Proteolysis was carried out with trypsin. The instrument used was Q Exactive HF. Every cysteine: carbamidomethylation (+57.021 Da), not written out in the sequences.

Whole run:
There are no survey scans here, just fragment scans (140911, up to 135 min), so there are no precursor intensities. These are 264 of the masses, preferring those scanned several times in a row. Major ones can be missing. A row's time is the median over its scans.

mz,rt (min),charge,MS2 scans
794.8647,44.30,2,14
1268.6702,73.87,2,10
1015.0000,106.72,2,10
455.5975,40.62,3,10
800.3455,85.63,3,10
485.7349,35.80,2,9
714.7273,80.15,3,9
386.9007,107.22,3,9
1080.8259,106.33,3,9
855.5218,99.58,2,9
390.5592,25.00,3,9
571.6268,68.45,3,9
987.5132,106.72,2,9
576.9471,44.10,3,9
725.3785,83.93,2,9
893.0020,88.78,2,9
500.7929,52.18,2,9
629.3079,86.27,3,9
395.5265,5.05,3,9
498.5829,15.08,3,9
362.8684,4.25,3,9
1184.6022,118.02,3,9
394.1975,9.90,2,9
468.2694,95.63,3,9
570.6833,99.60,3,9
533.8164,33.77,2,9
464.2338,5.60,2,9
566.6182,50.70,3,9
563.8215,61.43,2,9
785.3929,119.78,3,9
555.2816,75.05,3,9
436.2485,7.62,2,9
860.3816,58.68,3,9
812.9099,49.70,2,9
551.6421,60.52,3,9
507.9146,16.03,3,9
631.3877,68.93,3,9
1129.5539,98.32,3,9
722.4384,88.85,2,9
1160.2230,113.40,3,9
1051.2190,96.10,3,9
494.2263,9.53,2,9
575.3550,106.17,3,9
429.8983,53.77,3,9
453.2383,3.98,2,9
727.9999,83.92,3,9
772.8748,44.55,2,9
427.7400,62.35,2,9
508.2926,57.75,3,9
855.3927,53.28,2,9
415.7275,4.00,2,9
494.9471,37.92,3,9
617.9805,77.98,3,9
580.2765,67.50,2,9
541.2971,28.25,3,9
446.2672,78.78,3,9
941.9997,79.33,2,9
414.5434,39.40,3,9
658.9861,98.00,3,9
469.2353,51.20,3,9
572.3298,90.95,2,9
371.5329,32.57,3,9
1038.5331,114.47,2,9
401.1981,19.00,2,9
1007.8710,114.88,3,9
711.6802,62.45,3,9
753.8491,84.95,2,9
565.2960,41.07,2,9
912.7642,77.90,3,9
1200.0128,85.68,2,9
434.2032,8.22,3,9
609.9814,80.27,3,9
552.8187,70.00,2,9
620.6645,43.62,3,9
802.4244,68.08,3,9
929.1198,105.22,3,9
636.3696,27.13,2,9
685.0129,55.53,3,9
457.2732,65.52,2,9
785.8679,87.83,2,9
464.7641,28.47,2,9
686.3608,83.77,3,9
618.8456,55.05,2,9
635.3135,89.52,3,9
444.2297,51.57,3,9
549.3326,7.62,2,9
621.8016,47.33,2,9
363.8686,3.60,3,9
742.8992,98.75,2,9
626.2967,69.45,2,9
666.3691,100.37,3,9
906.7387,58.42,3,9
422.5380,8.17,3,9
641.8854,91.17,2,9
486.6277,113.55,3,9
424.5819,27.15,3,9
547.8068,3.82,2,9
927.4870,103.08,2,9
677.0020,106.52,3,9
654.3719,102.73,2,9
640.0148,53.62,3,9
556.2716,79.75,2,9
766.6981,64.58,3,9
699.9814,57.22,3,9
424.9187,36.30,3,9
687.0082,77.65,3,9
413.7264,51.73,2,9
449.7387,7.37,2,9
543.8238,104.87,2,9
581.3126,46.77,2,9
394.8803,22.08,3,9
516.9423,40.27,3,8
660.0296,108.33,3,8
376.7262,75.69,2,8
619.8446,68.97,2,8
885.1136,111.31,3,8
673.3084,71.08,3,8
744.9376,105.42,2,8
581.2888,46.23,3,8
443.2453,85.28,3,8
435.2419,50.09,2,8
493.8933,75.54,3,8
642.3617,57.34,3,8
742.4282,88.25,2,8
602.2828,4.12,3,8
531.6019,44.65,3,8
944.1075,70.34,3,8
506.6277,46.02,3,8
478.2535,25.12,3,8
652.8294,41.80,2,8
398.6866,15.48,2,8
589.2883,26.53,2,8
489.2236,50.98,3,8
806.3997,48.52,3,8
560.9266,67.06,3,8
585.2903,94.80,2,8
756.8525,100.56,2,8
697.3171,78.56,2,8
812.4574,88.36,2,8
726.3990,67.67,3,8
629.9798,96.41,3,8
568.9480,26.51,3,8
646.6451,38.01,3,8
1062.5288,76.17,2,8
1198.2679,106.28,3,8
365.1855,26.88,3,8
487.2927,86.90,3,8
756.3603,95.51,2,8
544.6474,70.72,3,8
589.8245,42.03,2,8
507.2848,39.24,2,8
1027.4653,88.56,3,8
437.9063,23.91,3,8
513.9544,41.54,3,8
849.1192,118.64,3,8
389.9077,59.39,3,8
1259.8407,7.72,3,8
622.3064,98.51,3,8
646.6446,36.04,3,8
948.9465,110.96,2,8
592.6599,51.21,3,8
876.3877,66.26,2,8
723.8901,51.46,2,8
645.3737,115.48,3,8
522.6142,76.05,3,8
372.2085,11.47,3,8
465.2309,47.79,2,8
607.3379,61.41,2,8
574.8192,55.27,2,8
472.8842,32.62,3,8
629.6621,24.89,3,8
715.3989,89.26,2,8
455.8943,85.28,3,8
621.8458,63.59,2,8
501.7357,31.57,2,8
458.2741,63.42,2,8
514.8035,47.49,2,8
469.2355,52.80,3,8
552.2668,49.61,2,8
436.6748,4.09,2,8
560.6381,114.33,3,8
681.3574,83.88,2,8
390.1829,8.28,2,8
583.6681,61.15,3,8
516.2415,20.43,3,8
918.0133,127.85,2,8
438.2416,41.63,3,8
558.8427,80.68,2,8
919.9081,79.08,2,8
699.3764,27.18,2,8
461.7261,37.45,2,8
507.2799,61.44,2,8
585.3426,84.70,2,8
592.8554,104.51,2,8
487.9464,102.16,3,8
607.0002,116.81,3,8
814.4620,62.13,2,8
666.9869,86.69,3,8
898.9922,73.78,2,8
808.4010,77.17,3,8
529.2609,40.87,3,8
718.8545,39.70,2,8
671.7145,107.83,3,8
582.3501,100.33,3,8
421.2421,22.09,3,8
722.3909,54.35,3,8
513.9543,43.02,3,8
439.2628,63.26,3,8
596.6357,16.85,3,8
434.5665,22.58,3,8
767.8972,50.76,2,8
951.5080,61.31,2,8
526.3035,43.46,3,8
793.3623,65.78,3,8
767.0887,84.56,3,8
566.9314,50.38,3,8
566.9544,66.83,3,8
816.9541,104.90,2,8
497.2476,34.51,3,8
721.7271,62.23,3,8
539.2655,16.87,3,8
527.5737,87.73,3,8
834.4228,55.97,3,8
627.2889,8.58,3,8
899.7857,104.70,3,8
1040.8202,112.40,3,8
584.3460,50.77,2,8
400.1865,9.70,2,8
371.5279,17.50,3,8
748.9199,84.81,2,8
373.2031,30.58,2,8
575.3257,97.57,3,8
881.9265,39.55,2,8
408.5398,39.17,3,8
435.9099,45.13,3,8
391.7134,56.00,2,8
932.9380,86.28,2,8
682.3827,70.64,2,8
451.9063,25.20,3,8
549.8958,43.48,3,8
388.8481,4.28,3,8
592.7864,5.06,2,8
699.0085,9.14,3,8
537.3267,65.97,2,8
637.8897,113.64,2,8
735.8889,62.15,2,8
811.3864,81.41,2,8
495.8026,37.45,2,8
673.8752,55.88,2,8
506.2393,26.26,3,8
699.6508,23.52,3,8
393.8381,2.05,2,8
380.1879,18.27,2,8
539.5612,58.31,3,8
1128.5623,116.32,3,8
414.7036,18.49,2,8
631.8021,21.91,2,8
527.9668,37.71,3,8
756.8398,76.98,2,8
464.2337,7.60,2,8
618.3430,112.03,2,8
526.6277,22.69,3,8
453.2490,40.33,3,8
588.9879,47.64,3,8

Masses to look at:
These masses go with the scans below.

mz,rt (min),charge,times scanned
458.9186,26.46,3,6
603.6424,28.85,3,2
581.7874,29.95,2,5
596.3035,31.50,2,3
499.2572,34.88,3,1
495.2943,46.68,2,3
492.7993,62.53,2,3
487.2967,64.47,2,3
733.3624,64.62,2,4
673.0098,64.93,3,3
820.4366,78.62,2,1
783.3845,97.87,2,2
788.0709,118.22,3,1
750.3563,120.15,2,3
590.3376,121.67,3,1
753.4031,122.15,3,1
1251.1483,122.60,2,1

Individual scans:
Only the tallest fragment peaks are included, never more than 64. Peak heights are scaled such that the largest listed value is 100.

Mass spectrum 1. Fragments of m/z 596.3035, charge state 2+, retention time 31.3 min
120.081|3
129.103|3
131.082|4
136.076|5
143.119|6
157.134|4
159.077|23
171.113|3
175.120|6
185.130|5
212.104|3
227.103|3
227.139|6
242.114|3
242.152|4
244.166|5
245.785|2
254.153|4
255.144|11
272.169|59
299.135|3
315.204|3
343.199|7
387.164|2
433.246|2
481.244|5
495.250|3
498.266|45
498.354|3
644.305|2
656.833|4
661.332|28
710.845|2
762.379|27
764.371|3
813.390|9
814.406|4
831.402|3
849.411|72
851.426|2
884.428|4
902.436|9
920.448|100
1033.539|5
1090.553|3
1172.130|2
Fragment annotation: 131.082 a2, 136.076 immonium Y, 143.119 internal GI-CO, 157.134 internal IA-CO, 159.077 b2, 171.113 internal GI, 175.120 y1, 185.130 internal IA, 227.103 internal PE, 242.152 internal GIA, 244.166 a3, 254.153 b3-H2O, 255.144 y2-NH3, 272.169 y2, 315.204 a4, 343.199 b4, 481.244 y4-NH3, 498.266 y4, 644.305 y5-NH3, 661.332 y5, 762.379 y6, 831.402 y7-H2O, 849.411 y7, 902.436 b9-H2O, 920.448 b9, 1033.539 y9, 1090.553 y10
Hits:
1. TGIASTYPEPR [99%]

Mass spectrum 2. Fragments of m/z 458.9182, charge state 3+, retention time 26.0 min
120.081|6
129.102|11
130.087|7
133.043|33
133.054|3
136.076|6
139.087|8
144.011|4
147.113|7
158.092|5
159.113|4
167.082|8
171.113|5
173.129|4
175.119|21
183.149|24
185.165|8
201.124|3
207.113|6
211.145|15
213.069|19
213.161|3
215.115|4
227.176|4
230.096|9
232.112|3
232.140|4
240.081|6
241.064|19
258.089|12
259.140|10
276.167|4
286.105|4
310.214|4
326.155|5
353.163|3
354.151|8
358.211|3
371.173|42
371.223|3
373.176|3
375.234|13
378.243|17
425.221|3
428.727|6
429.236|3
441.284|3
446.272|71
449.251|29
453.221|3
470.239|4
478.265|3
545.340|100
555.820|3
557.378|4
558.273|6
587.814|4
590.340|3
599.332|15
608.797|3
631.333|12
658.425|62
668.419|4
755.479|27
Fragment annotation: -
Hits: unassigned

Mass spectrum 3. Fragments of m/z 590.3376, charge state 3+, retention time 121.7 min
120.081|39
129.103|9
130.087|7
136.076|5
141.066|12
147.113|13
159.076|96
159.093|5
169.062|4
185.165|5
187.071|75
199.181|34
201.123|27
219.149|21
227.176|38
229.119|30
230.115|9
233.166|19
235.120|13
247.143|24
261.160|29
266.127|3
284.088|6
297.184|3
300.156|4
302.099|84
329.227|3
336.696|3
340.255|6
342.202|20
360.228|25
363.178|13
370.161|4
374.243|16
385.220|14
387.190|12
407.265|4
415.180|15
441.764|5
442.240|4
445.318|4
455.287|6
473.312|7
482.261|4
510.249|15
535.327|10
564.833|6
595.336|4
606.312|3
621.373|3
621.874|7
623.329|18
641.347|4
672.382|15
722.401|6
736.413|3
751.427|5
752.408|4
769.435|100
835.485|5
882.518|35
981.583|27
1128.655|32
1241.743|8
Fragment annotation: 120.081 immonium F, 129.103 y1-H2O, 130.087 y1-NH3, 147.113 y1, 159.076 a2, 169.062 b2-H2O, 187.071 b2, 199.181 internal IL-CO, 201.123 internal DI-CO, 219.149 internal FV-CO, 227.176 internal IL, 229.119 internal DI, 233.166 internal LF-CO, 235.120 internal PH, 247.143 internal FV, 261.160 internal LF, 266.127 internal HQ, 284.088 b3-H2O, 300.156 internal ADI, 302.099 b3, 336.696 y5++, 342.202 internal DIL, 360.228 internal LFV, 363.178 internal PHQ, 374.243 internal LLF, 385.220 y6++, 387.190 a4, 407.265 y3, 415.180 b4, 441.764 y7++, 455.287 internal DILL, 473.312 internal LLFV, 510.249 internal PHQF, 535.327 y4, 564.833 y9++, 621.373 y10++, 623.329 internal PHQFI, 641.347 b6, 672.382 y5, 752.408 y6-NH3, 769.435 y6, 882.518 y7, 981.583 y8, 1128.655 y9, 1241.743 y10
Hits:
1. DADILLFVLPHQFIK [99%]

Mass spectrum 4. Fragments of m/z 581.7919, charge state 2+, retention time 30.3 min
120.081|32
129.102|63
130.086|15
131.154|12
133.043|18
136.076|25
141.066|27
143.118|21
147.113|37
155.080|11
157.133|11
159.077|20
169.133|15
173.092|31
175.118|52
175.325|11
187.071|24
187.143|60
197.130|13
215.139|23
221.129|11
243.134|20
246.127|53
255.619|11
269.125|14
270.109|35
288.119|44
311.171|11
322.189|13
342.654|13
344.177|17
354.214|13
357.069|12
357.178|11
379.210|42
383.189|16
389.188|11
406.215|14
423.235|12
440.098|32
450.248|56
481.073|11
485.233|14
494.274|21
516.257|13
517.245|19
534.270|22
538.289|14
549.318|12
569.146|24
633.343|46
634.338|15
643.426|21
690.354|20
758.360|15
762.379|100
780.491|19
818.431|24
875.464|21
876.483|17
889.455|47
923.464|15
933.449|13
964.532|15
Fragment annotation: 129.102 y1-H2O, 130.086 y1-NH3, 147.113 y1, 159.077 a2, 187.071 b2, 270.109 b3-H2O, 288.119 b3, 357.178 internal EVQ, 383.189 b4-H2O, 389.188 y3-NH3, 406.215 y3, 485.233 internal EVQQ, 516.257 y4-H2O, 517.245 y4-NH3, 534.270 y4, 633.343 y5, 762.379 y6, 875.464 y7
Hits:
1. ADTIEVQQMK [99%]

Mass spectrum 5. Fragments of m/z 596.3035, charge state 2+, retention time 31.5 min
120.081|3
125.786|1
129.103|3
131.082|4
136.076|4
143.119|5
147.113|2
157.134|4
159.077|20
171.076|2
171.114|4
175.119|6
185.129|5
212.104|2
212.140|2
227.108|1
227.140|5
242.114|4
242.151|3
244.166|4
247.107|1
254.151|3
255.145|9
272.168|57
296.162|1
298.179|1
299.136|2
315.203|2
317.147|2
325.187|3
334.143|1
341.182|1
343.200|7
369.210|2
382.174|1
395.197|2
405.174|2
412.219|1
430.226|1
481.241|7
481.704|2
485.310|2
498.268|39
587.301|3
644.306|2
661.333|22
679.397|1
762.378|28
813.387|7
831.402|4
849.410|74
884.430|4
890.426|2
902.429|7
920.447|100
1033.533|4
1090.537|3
Same precursor as scan 1 and at about the same time. The peaks in common include scan 1's b9, y1, y2, y4, y5, y6, y7 and y9.
Fragment annotation: 131.082 a2, 136.076 immonium Y, 143.119 internal GI-CO, 157.134 internal IA-CO, 159.077 b2, 171.114 internal GI, 175.119 y1, 185.129 internal IA, 242.151 internal GIA, 244.166 a3, 254.151 b3-H2O, 255.145 y2-NH3, 272.168 y2, 315.203 a4, 325.187 b4-H2O, 343.200 b4, 412.219 b5-H2O, 430.226 b5, 481.241 y4-NH3, 498.268 y4, 587.301 parent-H2O++, 644.306 y5-NH3, 661.333 y5, 762.378 y6, 831.402 y7-H2O, 849.410 y7, 902.429 b9-H2O, 920.447 b9, 1033.533 y9
Hits:
1. TGIASTYPEPR [99%]

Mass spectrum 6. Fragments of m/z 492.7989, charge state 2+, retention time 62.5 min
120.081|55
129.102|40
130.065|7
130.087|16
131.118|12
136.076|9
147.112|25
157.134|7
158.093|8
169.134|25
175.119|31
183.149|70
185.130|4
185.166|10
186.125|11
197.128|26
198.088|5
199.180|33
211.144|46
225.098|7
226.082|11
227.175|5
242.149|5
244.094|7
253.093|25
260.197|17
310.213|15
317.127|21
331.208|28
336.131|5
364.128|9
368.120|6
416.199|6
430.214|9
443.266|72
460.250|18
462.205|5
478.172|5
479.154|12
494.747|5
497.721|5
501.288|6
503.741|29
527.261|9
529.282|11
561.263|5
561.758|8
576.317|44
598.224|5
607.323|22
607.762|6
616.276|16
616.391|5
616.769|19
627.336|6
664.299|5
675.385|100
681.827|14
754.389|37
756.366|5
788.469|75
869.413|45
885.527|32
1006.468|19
Fragment annotation: 129.102 y1-H2O, 130.087 y1-NH3, 147.112 y1, 169.134 a2, 197.128 b2, 260.197 y2, 310.213 b3, 317.127 internal VGC, 416.199 internal VGCV, 430.214 internal LVGC, 443.266 y8++, 501.288 y4-H2O, 527.261 internal PLVGC, 576.317 y5, 675.385 y6, 788.469 y7, 885.527 y8
Hits:
1. VPLVGCVLK [95%]

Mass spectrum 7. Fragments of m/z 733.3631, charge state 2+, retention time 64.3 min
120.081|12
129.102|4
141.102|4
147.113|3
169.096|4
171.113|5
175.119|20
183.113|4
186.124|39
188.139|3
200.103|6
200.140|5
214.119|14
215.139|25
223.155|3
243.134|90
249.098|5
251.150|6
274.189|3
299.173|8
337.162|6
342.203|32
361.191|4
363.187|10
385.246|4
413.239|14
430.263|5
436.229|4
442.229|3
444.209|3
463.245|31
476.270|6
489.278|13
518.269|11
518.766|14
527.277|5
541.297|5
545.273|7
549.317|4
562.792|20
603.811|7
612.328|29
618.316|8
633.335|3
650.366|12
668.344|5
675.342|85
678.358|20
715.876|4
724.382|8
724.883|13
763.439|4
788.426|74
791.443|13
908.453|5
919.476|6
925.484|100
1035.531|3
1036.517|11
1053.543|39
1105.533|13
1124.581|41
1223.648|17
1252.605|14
Fragment annotation: 120.081 immonium F, 129.102 y1-H2O, 147.113 y1, 186.124 a2, 214.119 b2, 361.191 b3, 363.187 y3, 476.270 y4, 919.476 y8, 1105.533 y10, 1252.605 y11
Hits:
1. NVFGESDQLISEK [90%]

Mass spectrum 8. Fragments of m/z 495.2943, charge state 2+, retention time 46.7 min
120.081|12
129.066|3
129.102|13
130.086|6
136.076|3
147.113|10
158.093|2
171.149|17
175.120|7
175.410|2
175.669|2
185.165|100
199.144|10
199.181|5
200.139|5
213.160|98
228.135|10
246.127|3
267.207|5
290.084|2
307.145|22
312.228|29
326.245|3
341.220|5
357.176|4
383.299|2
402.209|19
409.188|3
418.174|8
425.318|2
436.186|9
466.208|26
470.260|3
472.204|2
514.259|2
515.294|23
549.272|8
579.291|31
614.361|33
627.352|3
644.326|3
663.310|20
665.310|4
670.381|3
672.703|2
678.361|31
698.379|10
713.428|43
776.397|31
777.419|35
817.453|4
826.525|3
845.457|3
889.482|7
Fragment annotation: 158.093 y1-NH3, 171.149 internal VV-CO, 175.120 y1, 185.165 a2, 199.144 internal VV, 213.160 b2, 312.228 b3, 402.209 y4-CH4SO, 409.188 y3, 466.208 y4, 515.294 y5-CH4SO, 579.291 y5, 614.361 y6-CH4SO, 678.361 y6, 713.428 y7-CH4SO
Hits:
1. VLVVLGSM[+15.9949]R [99%]

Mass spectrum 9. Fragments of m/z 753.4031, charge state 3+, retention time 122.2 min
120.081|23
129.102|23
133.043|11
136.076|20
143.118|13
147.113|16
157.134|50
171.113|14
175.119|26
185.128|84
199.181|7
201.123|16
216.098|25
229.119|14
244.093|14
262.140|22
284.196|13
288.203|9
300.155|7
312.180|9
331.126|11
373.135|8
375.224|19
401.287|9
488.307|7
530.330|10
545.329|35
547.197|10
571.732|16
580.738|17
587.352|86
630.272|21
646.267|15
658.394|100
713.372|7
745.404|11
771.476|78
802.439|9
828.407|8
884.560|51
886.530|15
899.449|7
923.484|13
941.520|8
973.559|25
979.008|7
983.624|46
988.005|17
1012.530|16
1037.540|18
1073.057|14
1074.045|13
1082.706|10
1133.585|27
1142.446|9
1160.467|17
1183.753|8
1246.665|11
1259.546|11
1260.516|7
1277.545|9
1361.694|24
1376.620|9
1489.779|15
Fragment annotation: 129.102 y1-H2O, 133.043 immonium C(cam), 147.113 y1, 157.134 a2, 185.128 b2, 262.140 y2, 284.196 b3, 300.155 internal AVE, 373.135 internal ENE, 375.224 y3, 488.307 y4, 545.329 y5, 745.404 y13++, 886.530 y8, 923.484 y16++, 973.559 y9, 979.008 y17-H2O++, 988.005 y17++, 1012.530 b9, 1037.540 y18++, 1073.057 y19++, 1133.585 y10, 1246.665 y11, 1361.694 y12, 1489.779 y13
Hits:
1. IAVENELKDICSDILGLLDK [99%]
Probable co-eluting peptide: SQDSEVGDGTTTVVLLAGELLR [z=3] - 175.119 y1, 216.098 b2, 288.203 y2, 331.126 b3, 401.287 y3, 530.330 y4, 547.197 b5, 587.352 y5, 646.267 b6, 771.476 y7, 884.560 y8, 983.624 y9, 1277.545 b13, 1376.620 b14

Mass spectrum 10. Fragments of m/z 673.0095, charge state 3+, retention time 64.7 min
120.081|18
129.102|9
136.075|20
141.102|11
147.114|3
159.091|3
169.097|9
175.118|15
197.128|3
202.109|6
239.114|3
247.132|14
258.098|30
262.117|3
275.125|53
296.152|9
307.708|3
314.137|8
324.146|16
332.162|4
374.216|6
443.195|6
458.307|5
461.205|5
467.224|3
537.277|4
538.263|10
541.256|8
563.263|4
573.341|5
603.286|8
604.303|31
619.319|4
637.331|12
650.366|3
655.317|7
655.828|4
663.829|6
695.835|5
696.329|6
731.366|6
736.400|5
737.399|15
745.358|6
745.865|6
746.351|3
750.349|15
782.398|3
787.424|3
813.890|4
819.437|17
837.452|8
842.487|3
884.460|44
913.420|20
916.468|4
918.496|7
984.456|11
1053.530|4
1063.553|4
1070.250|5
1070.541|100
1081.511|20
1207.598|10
Fragment annotation: 120.081 immonium F, 136.075 immonium Y, 175.118 y1, 332.162 internal PAY, 374.216 y3, 467.224 b4, 538.263 b5, 541.256 y9++, 603.286 y5, 619.319 b6-H2O, 637.331 b6, 736.400 b7, 750.349 y6, 813.890 b15-NH3++, 819.437 b8-H2O, 837.452 b8, 913.420 y7, 918.496 b9-H2O, 984.456 y8, 1081.511 y9
Hits:
1. EVTHAVVTVPAYFNDAQR [99%]
Probable co-eluting peptide: HHWFSLFNTR [z=2] - 275.125 b2, 461.205 b3, 537.277 y4, 650.366 y5, 737.399 y6, 884.460 y7, 1070.541 y8, 1207.598 y9

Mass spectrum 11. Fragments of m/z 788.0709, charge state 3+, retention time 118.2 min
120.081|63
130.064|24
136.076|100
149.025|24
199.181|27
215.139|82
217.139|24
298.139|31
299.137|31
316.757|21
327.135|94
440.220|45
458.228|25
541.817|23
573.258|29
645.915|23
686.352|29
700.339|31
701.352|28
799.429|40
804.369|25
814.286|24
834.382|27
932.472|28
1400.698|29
Fragment annotation: 136.076 immonium Y, 298.139 internal PEA, 299.137 a2, 327.135 b2, 440.220 b3, 458.228 y4, 573.258 y5, 686.352 y6, 700.339 y12++, 799.429 y7
Hits:
1. YYILPEALPM[+15.9949]ENLLIDEGPR [90%]

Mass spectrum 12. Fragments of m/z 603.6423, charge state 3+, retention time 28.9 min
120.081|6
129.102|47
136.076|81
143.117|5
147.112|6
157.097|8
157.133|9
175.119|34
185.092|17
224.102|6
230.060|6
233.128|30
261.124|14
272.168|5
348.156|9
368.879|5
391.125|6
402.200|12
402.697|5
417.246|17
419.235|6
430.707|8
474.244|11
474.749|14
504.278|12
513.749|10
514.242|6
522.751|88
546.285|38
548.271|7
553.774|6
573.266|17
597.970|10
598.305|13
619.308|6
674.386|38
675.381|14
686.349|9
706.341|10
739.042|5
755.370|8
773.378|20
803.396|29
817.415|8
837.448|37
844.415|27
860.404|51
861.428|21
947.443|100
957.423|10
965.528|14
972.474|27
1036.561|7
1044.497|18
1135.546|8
Fragment annotation: 136.076 immonium Y, 175.119 y1, 417.246 y3, 474.244 y7-H2O++, 474.749 y7-NH3++, 546.285 y4, 553.774 y9-NH3++, 573.266 b5, 597.970 parent-NH3+++, 598.305 parent-NH3+++ iso1, 674.386 y5, 686.349 b6, 755.370 b7-H2O, 773.378 b7, 817.415 y13-NH3++, 837.448 y6, 844.415 b8, 972.474 b9, 1135.546 b10
Hits:
1. ASREELSAQYKELER [99%]
Probable co-eluting peptide: YPSGPSDSLER [z=2] - 261.124 b2, 348.156 b3, 504.278 y4, 619.308 y5, 706.341 y6, 803.396 y7, 947.443 y9, 1044.497 y10

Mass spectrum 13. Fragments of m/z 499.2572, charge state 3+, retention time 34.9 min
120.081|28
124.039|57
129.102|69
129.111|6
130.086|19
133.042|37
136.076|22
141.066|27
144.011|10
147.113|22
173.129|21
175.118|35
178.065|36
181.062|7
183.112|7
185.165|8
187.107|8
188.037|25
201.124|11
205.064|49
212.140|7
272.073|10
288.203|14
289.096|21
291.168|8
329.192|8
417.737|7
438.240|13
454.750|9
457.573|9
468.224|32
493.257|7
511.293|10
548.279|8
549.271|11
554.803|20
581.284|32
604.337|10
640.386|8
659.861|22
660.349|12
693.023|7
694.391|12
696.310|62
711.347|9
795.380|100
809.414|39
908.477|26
Fragment annotation: 120.081 immonium F, 129.102 y1-H2O, 130.086 y1-NH3, 133.042 a1, 147.113 y1, 272.073 b2-NH3, 289.096 b2, 291.168 y3, 438.240 y4, 454.750 y8++, 493.257 parent-H2O+++, 511.293 y9++, 548.279 y5-H2O, 549.271 y5-NH3, 554.803 y10++, 604.337 y11++, 659.861 y12-NH3++, 694.391 y6, 809.414 y7, 908.477 y8
Hits:
1. CQVSLVDKQFGSK [99%]

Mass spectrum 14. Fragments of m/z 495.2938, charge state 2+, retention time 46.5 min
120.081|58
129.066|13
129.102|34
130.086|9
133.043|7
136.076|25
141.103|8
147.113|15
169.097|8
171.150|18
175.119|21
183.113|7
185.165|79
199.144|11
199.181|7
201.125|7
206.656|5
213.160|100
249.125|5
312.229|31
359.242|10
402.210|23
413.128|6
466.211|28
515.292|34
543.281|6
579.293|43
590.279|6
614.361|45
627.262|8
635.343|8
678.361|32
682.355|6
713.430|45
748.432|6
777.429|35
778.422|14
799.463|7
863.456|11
The same precursor as scan 8 and at about the same time. Shared peaks include that scan's b2, b3, y1, y4, y5 and y6.
Fragment annotation: 171.150 internal VV-CO, 175.119 y1, 185.165 a2, 199.144 internal VV, 213.160 b2, 312.229 b3, 402.210 y4-CH4SO, 466.211 y4, 515.292 y5-CH4SO, 579.293 y5, 614.361 y6-CH4SO, 678.361 y6, 713.430 y7-CH4SO, 777.429 y7
Hits:
1. VLVVLGSM[+15.9949]R [99%]

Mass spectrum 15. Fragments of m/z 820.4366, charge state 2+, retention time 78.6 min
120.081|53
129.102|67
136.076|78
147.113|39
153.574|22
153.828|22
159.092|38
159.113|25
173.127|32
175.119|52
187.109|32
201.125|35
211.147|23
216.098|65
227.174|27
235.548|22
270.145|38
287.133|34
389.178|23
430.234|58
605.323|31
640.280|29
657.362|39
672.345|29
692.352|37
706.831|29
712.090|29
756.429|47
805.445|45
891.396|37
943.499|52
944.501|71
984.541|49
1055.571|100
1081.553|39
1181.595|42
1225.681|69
Fragment annotation: 129.102 y1-H2O, 147.113 y1, 216.098 b3, 287.133 b4, 430.234 y4, 657.362 y7, 756.429 y8, 984.541 y10, 1055.571 y11, 1225.681 y13
Hits:
1. SGAAQGLAEVVGGLGPEK [99%]

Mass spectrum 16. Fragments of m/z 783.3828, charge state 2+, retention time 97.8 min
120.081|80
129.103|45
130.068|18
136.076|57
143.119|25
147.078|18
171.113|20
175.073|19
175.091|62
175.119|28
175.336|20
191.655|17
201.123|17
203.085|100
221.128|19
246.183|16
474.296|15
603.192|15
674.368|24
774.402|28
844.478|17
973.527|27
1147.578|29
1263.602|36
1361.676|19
Fragment annotation: -
Hits: unidentified

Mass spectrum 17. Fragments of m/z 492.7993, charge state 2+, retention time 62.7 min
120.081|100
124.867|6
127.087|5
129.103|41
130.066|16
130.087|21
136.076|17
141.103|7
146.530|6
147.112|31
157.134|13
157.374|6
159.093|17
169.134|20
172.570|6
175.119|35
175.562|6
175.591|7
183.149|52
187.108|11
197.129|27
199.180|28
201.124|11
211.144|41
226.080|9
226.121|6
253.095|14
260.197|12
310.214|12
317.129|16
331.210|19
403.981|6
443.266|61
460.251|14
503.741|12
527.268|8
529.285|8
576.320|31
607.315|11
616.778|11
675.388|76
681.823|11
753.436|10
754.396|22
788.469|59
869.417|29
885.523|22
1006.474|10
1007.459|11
The same precursor as scan 6 and at about the same time. The peaks in common include that scan's b3, y1, y2, y5, y6, y7, y8 and y8++.
Fragment annotation: 129.103 y1-H2O, 130.087 y1-NH3, 147.112 y1, 169.134 a2, 197.129 b2, 260.197 y2, 310.214 b3, 317.129 internal VGC, 443.266 y8++, 527.268 internal PLVGC, 576.320 y5, 675.388 y6, 788.469 y7, 885.523 y8
Hits:
1. VPLVGCVLK [99%]

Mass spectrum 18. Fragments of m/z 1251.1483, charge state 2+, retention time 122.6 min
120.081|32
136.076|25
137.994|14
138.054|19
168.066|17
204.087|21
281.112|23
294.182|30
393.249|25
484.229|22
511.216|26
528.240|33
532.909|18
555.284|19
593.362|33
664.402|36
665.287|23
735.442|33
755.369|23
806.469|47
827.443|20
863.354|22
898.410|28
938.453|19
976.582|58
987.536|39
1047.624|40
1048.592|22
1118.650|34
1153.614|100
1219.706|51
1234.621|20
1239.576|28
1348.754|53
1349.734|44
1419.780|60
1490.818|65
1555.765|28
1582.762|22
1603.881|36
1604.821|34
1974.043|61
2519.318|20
Fragment annotation: -
Hits: unknown

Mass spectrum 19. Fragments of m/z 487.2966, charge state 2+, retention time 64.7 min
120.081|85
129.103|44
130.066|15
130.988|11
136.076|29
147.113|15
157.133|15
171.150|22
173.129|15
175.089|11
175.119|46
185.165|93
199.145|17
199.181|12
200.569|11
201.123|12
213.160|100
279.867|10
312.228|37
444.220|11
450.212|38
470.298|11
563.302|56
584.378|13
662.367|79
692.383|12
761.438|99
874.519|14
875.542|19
Compared with scan 14, this peptide measures about 15.99 Da lighter. Recurring here: scan 14's b2, b3 and y1. Moved by the same mass: that scan's y4 to 450.212, y5 to 563.302, y6 to 662.367, y7 to 761.438.
Fragment annotation: 171.150 internal VV-CO, 175.119 y1, 185.165 a2, 199.145 internal VV, 213.160 b2, 312.228 b3, 450.212 y4, 563.302 y5, 662.367 y6, 761.438 y7, 874.519 y8
Hits:
1. VLVVLGSMR [99%]

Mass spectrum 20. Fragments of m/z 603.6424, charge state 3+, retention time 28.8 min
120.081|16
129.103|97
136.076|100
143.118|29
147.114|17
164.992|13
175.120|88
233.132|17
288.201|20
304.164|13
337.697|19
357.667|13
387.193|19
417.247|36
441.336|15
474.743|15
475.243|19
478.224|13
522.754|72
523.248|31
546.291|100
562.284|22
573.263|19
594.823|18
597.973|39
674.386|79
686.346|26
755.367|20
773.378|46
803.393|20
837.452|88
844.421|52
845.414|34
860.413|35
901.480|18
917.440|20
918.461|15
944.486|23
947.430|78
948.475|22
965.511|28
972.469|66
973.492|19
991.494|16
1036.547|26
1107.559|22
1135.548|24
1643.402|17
Same precursor as scan 12 and at about the same time. Shared peaks include that scan's b8, b9, b10, y1, y3, y4, y5 and y6.
Fragment annotation: 136.076 immonium Y, 175.120 y1, 304.164 y2, 337.697 y5++, 387.193 b7++, 417.247 y3, 474.743 y7-NH3++, 478.224 b9-NH3++, 546.291 y4, 573.263 b5, 597.973 parent-NH3+++, 674.386 y5, 686.346 b6, 755.367 b7-H2O, 773.378 b7, 837.452 y6, 844.421 b8, 944.486 a9, 948.475 y7-NH3, 965.511 y7, 972.469 b9, 1036.547 y8, 1135.548 b10
Hits:
1. ASREELSAQYKELER [99%]

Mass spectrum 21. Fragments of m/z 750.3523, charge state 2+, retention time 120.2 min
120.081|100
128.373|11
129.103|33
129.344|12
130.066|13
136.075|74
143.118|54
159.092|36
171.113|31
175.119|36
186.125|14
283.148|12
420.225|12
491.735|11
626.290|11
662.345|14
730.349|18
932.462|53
Fragment annotation: -
Hits: no reliable match

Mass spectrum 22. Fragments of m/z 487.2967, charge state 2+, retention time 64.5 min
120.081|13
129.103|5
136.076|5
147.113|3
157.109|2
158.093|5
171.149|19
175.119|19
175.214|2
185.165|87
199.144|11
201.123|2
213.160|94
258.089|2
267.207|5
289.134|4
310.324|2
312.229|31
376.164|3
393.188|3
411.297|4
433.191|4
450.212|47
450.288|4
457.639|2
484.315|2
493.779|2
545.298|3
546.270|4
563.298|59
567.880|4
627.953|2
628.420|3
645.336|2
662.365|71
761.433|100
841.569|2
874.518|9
Same precursor as scan 19 and at about the same time. Shared peaks include scan 19's b2, b3, y1, y4, y5, y6, y7 and y8.
Fragment annotation: 157.109 y1-H2O, 158.093 y1-NH3, 171.149 internal VV-CO, 175.119 y1, 185.165 a2, 199.144 internal VV, 213.160 b2, 289.134 y2-NH3, 312.229 b3, 376.164 y3-NH3, 393.188 y3, 411.297 b4, 433.191 y4-NH3, 450.212 y4, 546.270 y5-NH3, 563.298 y5, 645.336 y6-NH3, 662.365 y6, 761.433 y7, 874.518 y8
Hits:
1. VLVVLGSMR [99%]

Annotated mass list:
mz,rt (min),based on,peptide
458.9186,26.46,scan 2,unassigned
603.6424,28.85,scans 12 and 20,ASREELSAQYKELER
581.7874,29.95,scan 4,ADTIEVQQMK
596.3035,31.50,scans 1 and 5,TGIASTYPEPR
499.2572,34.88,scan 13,CQVSLVDKQFGSK
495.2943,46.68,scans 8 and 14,VLVVLGSM[+15.9949]R
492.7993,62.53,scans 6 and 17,VPLVGCVLK
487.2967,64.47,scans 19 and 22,VLVVLGSMR
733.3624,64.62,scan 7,NVFGESDQLISEK
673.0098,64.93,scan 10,EVTHAVVTVPAYFNDAQR
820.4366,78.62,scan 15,SGAAQGLAEVVGGLGPEK
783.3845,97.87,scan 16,unassigned
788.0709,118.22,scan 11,YYILPEALPM[+15.9949]ENLLIDEGPR
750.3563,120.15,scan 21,unassigned
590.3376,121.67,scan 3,DADILLFVLPHQFIK
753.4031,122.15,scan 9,IAVENELKDICSDILGLLDK
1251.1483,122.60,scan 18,unassigned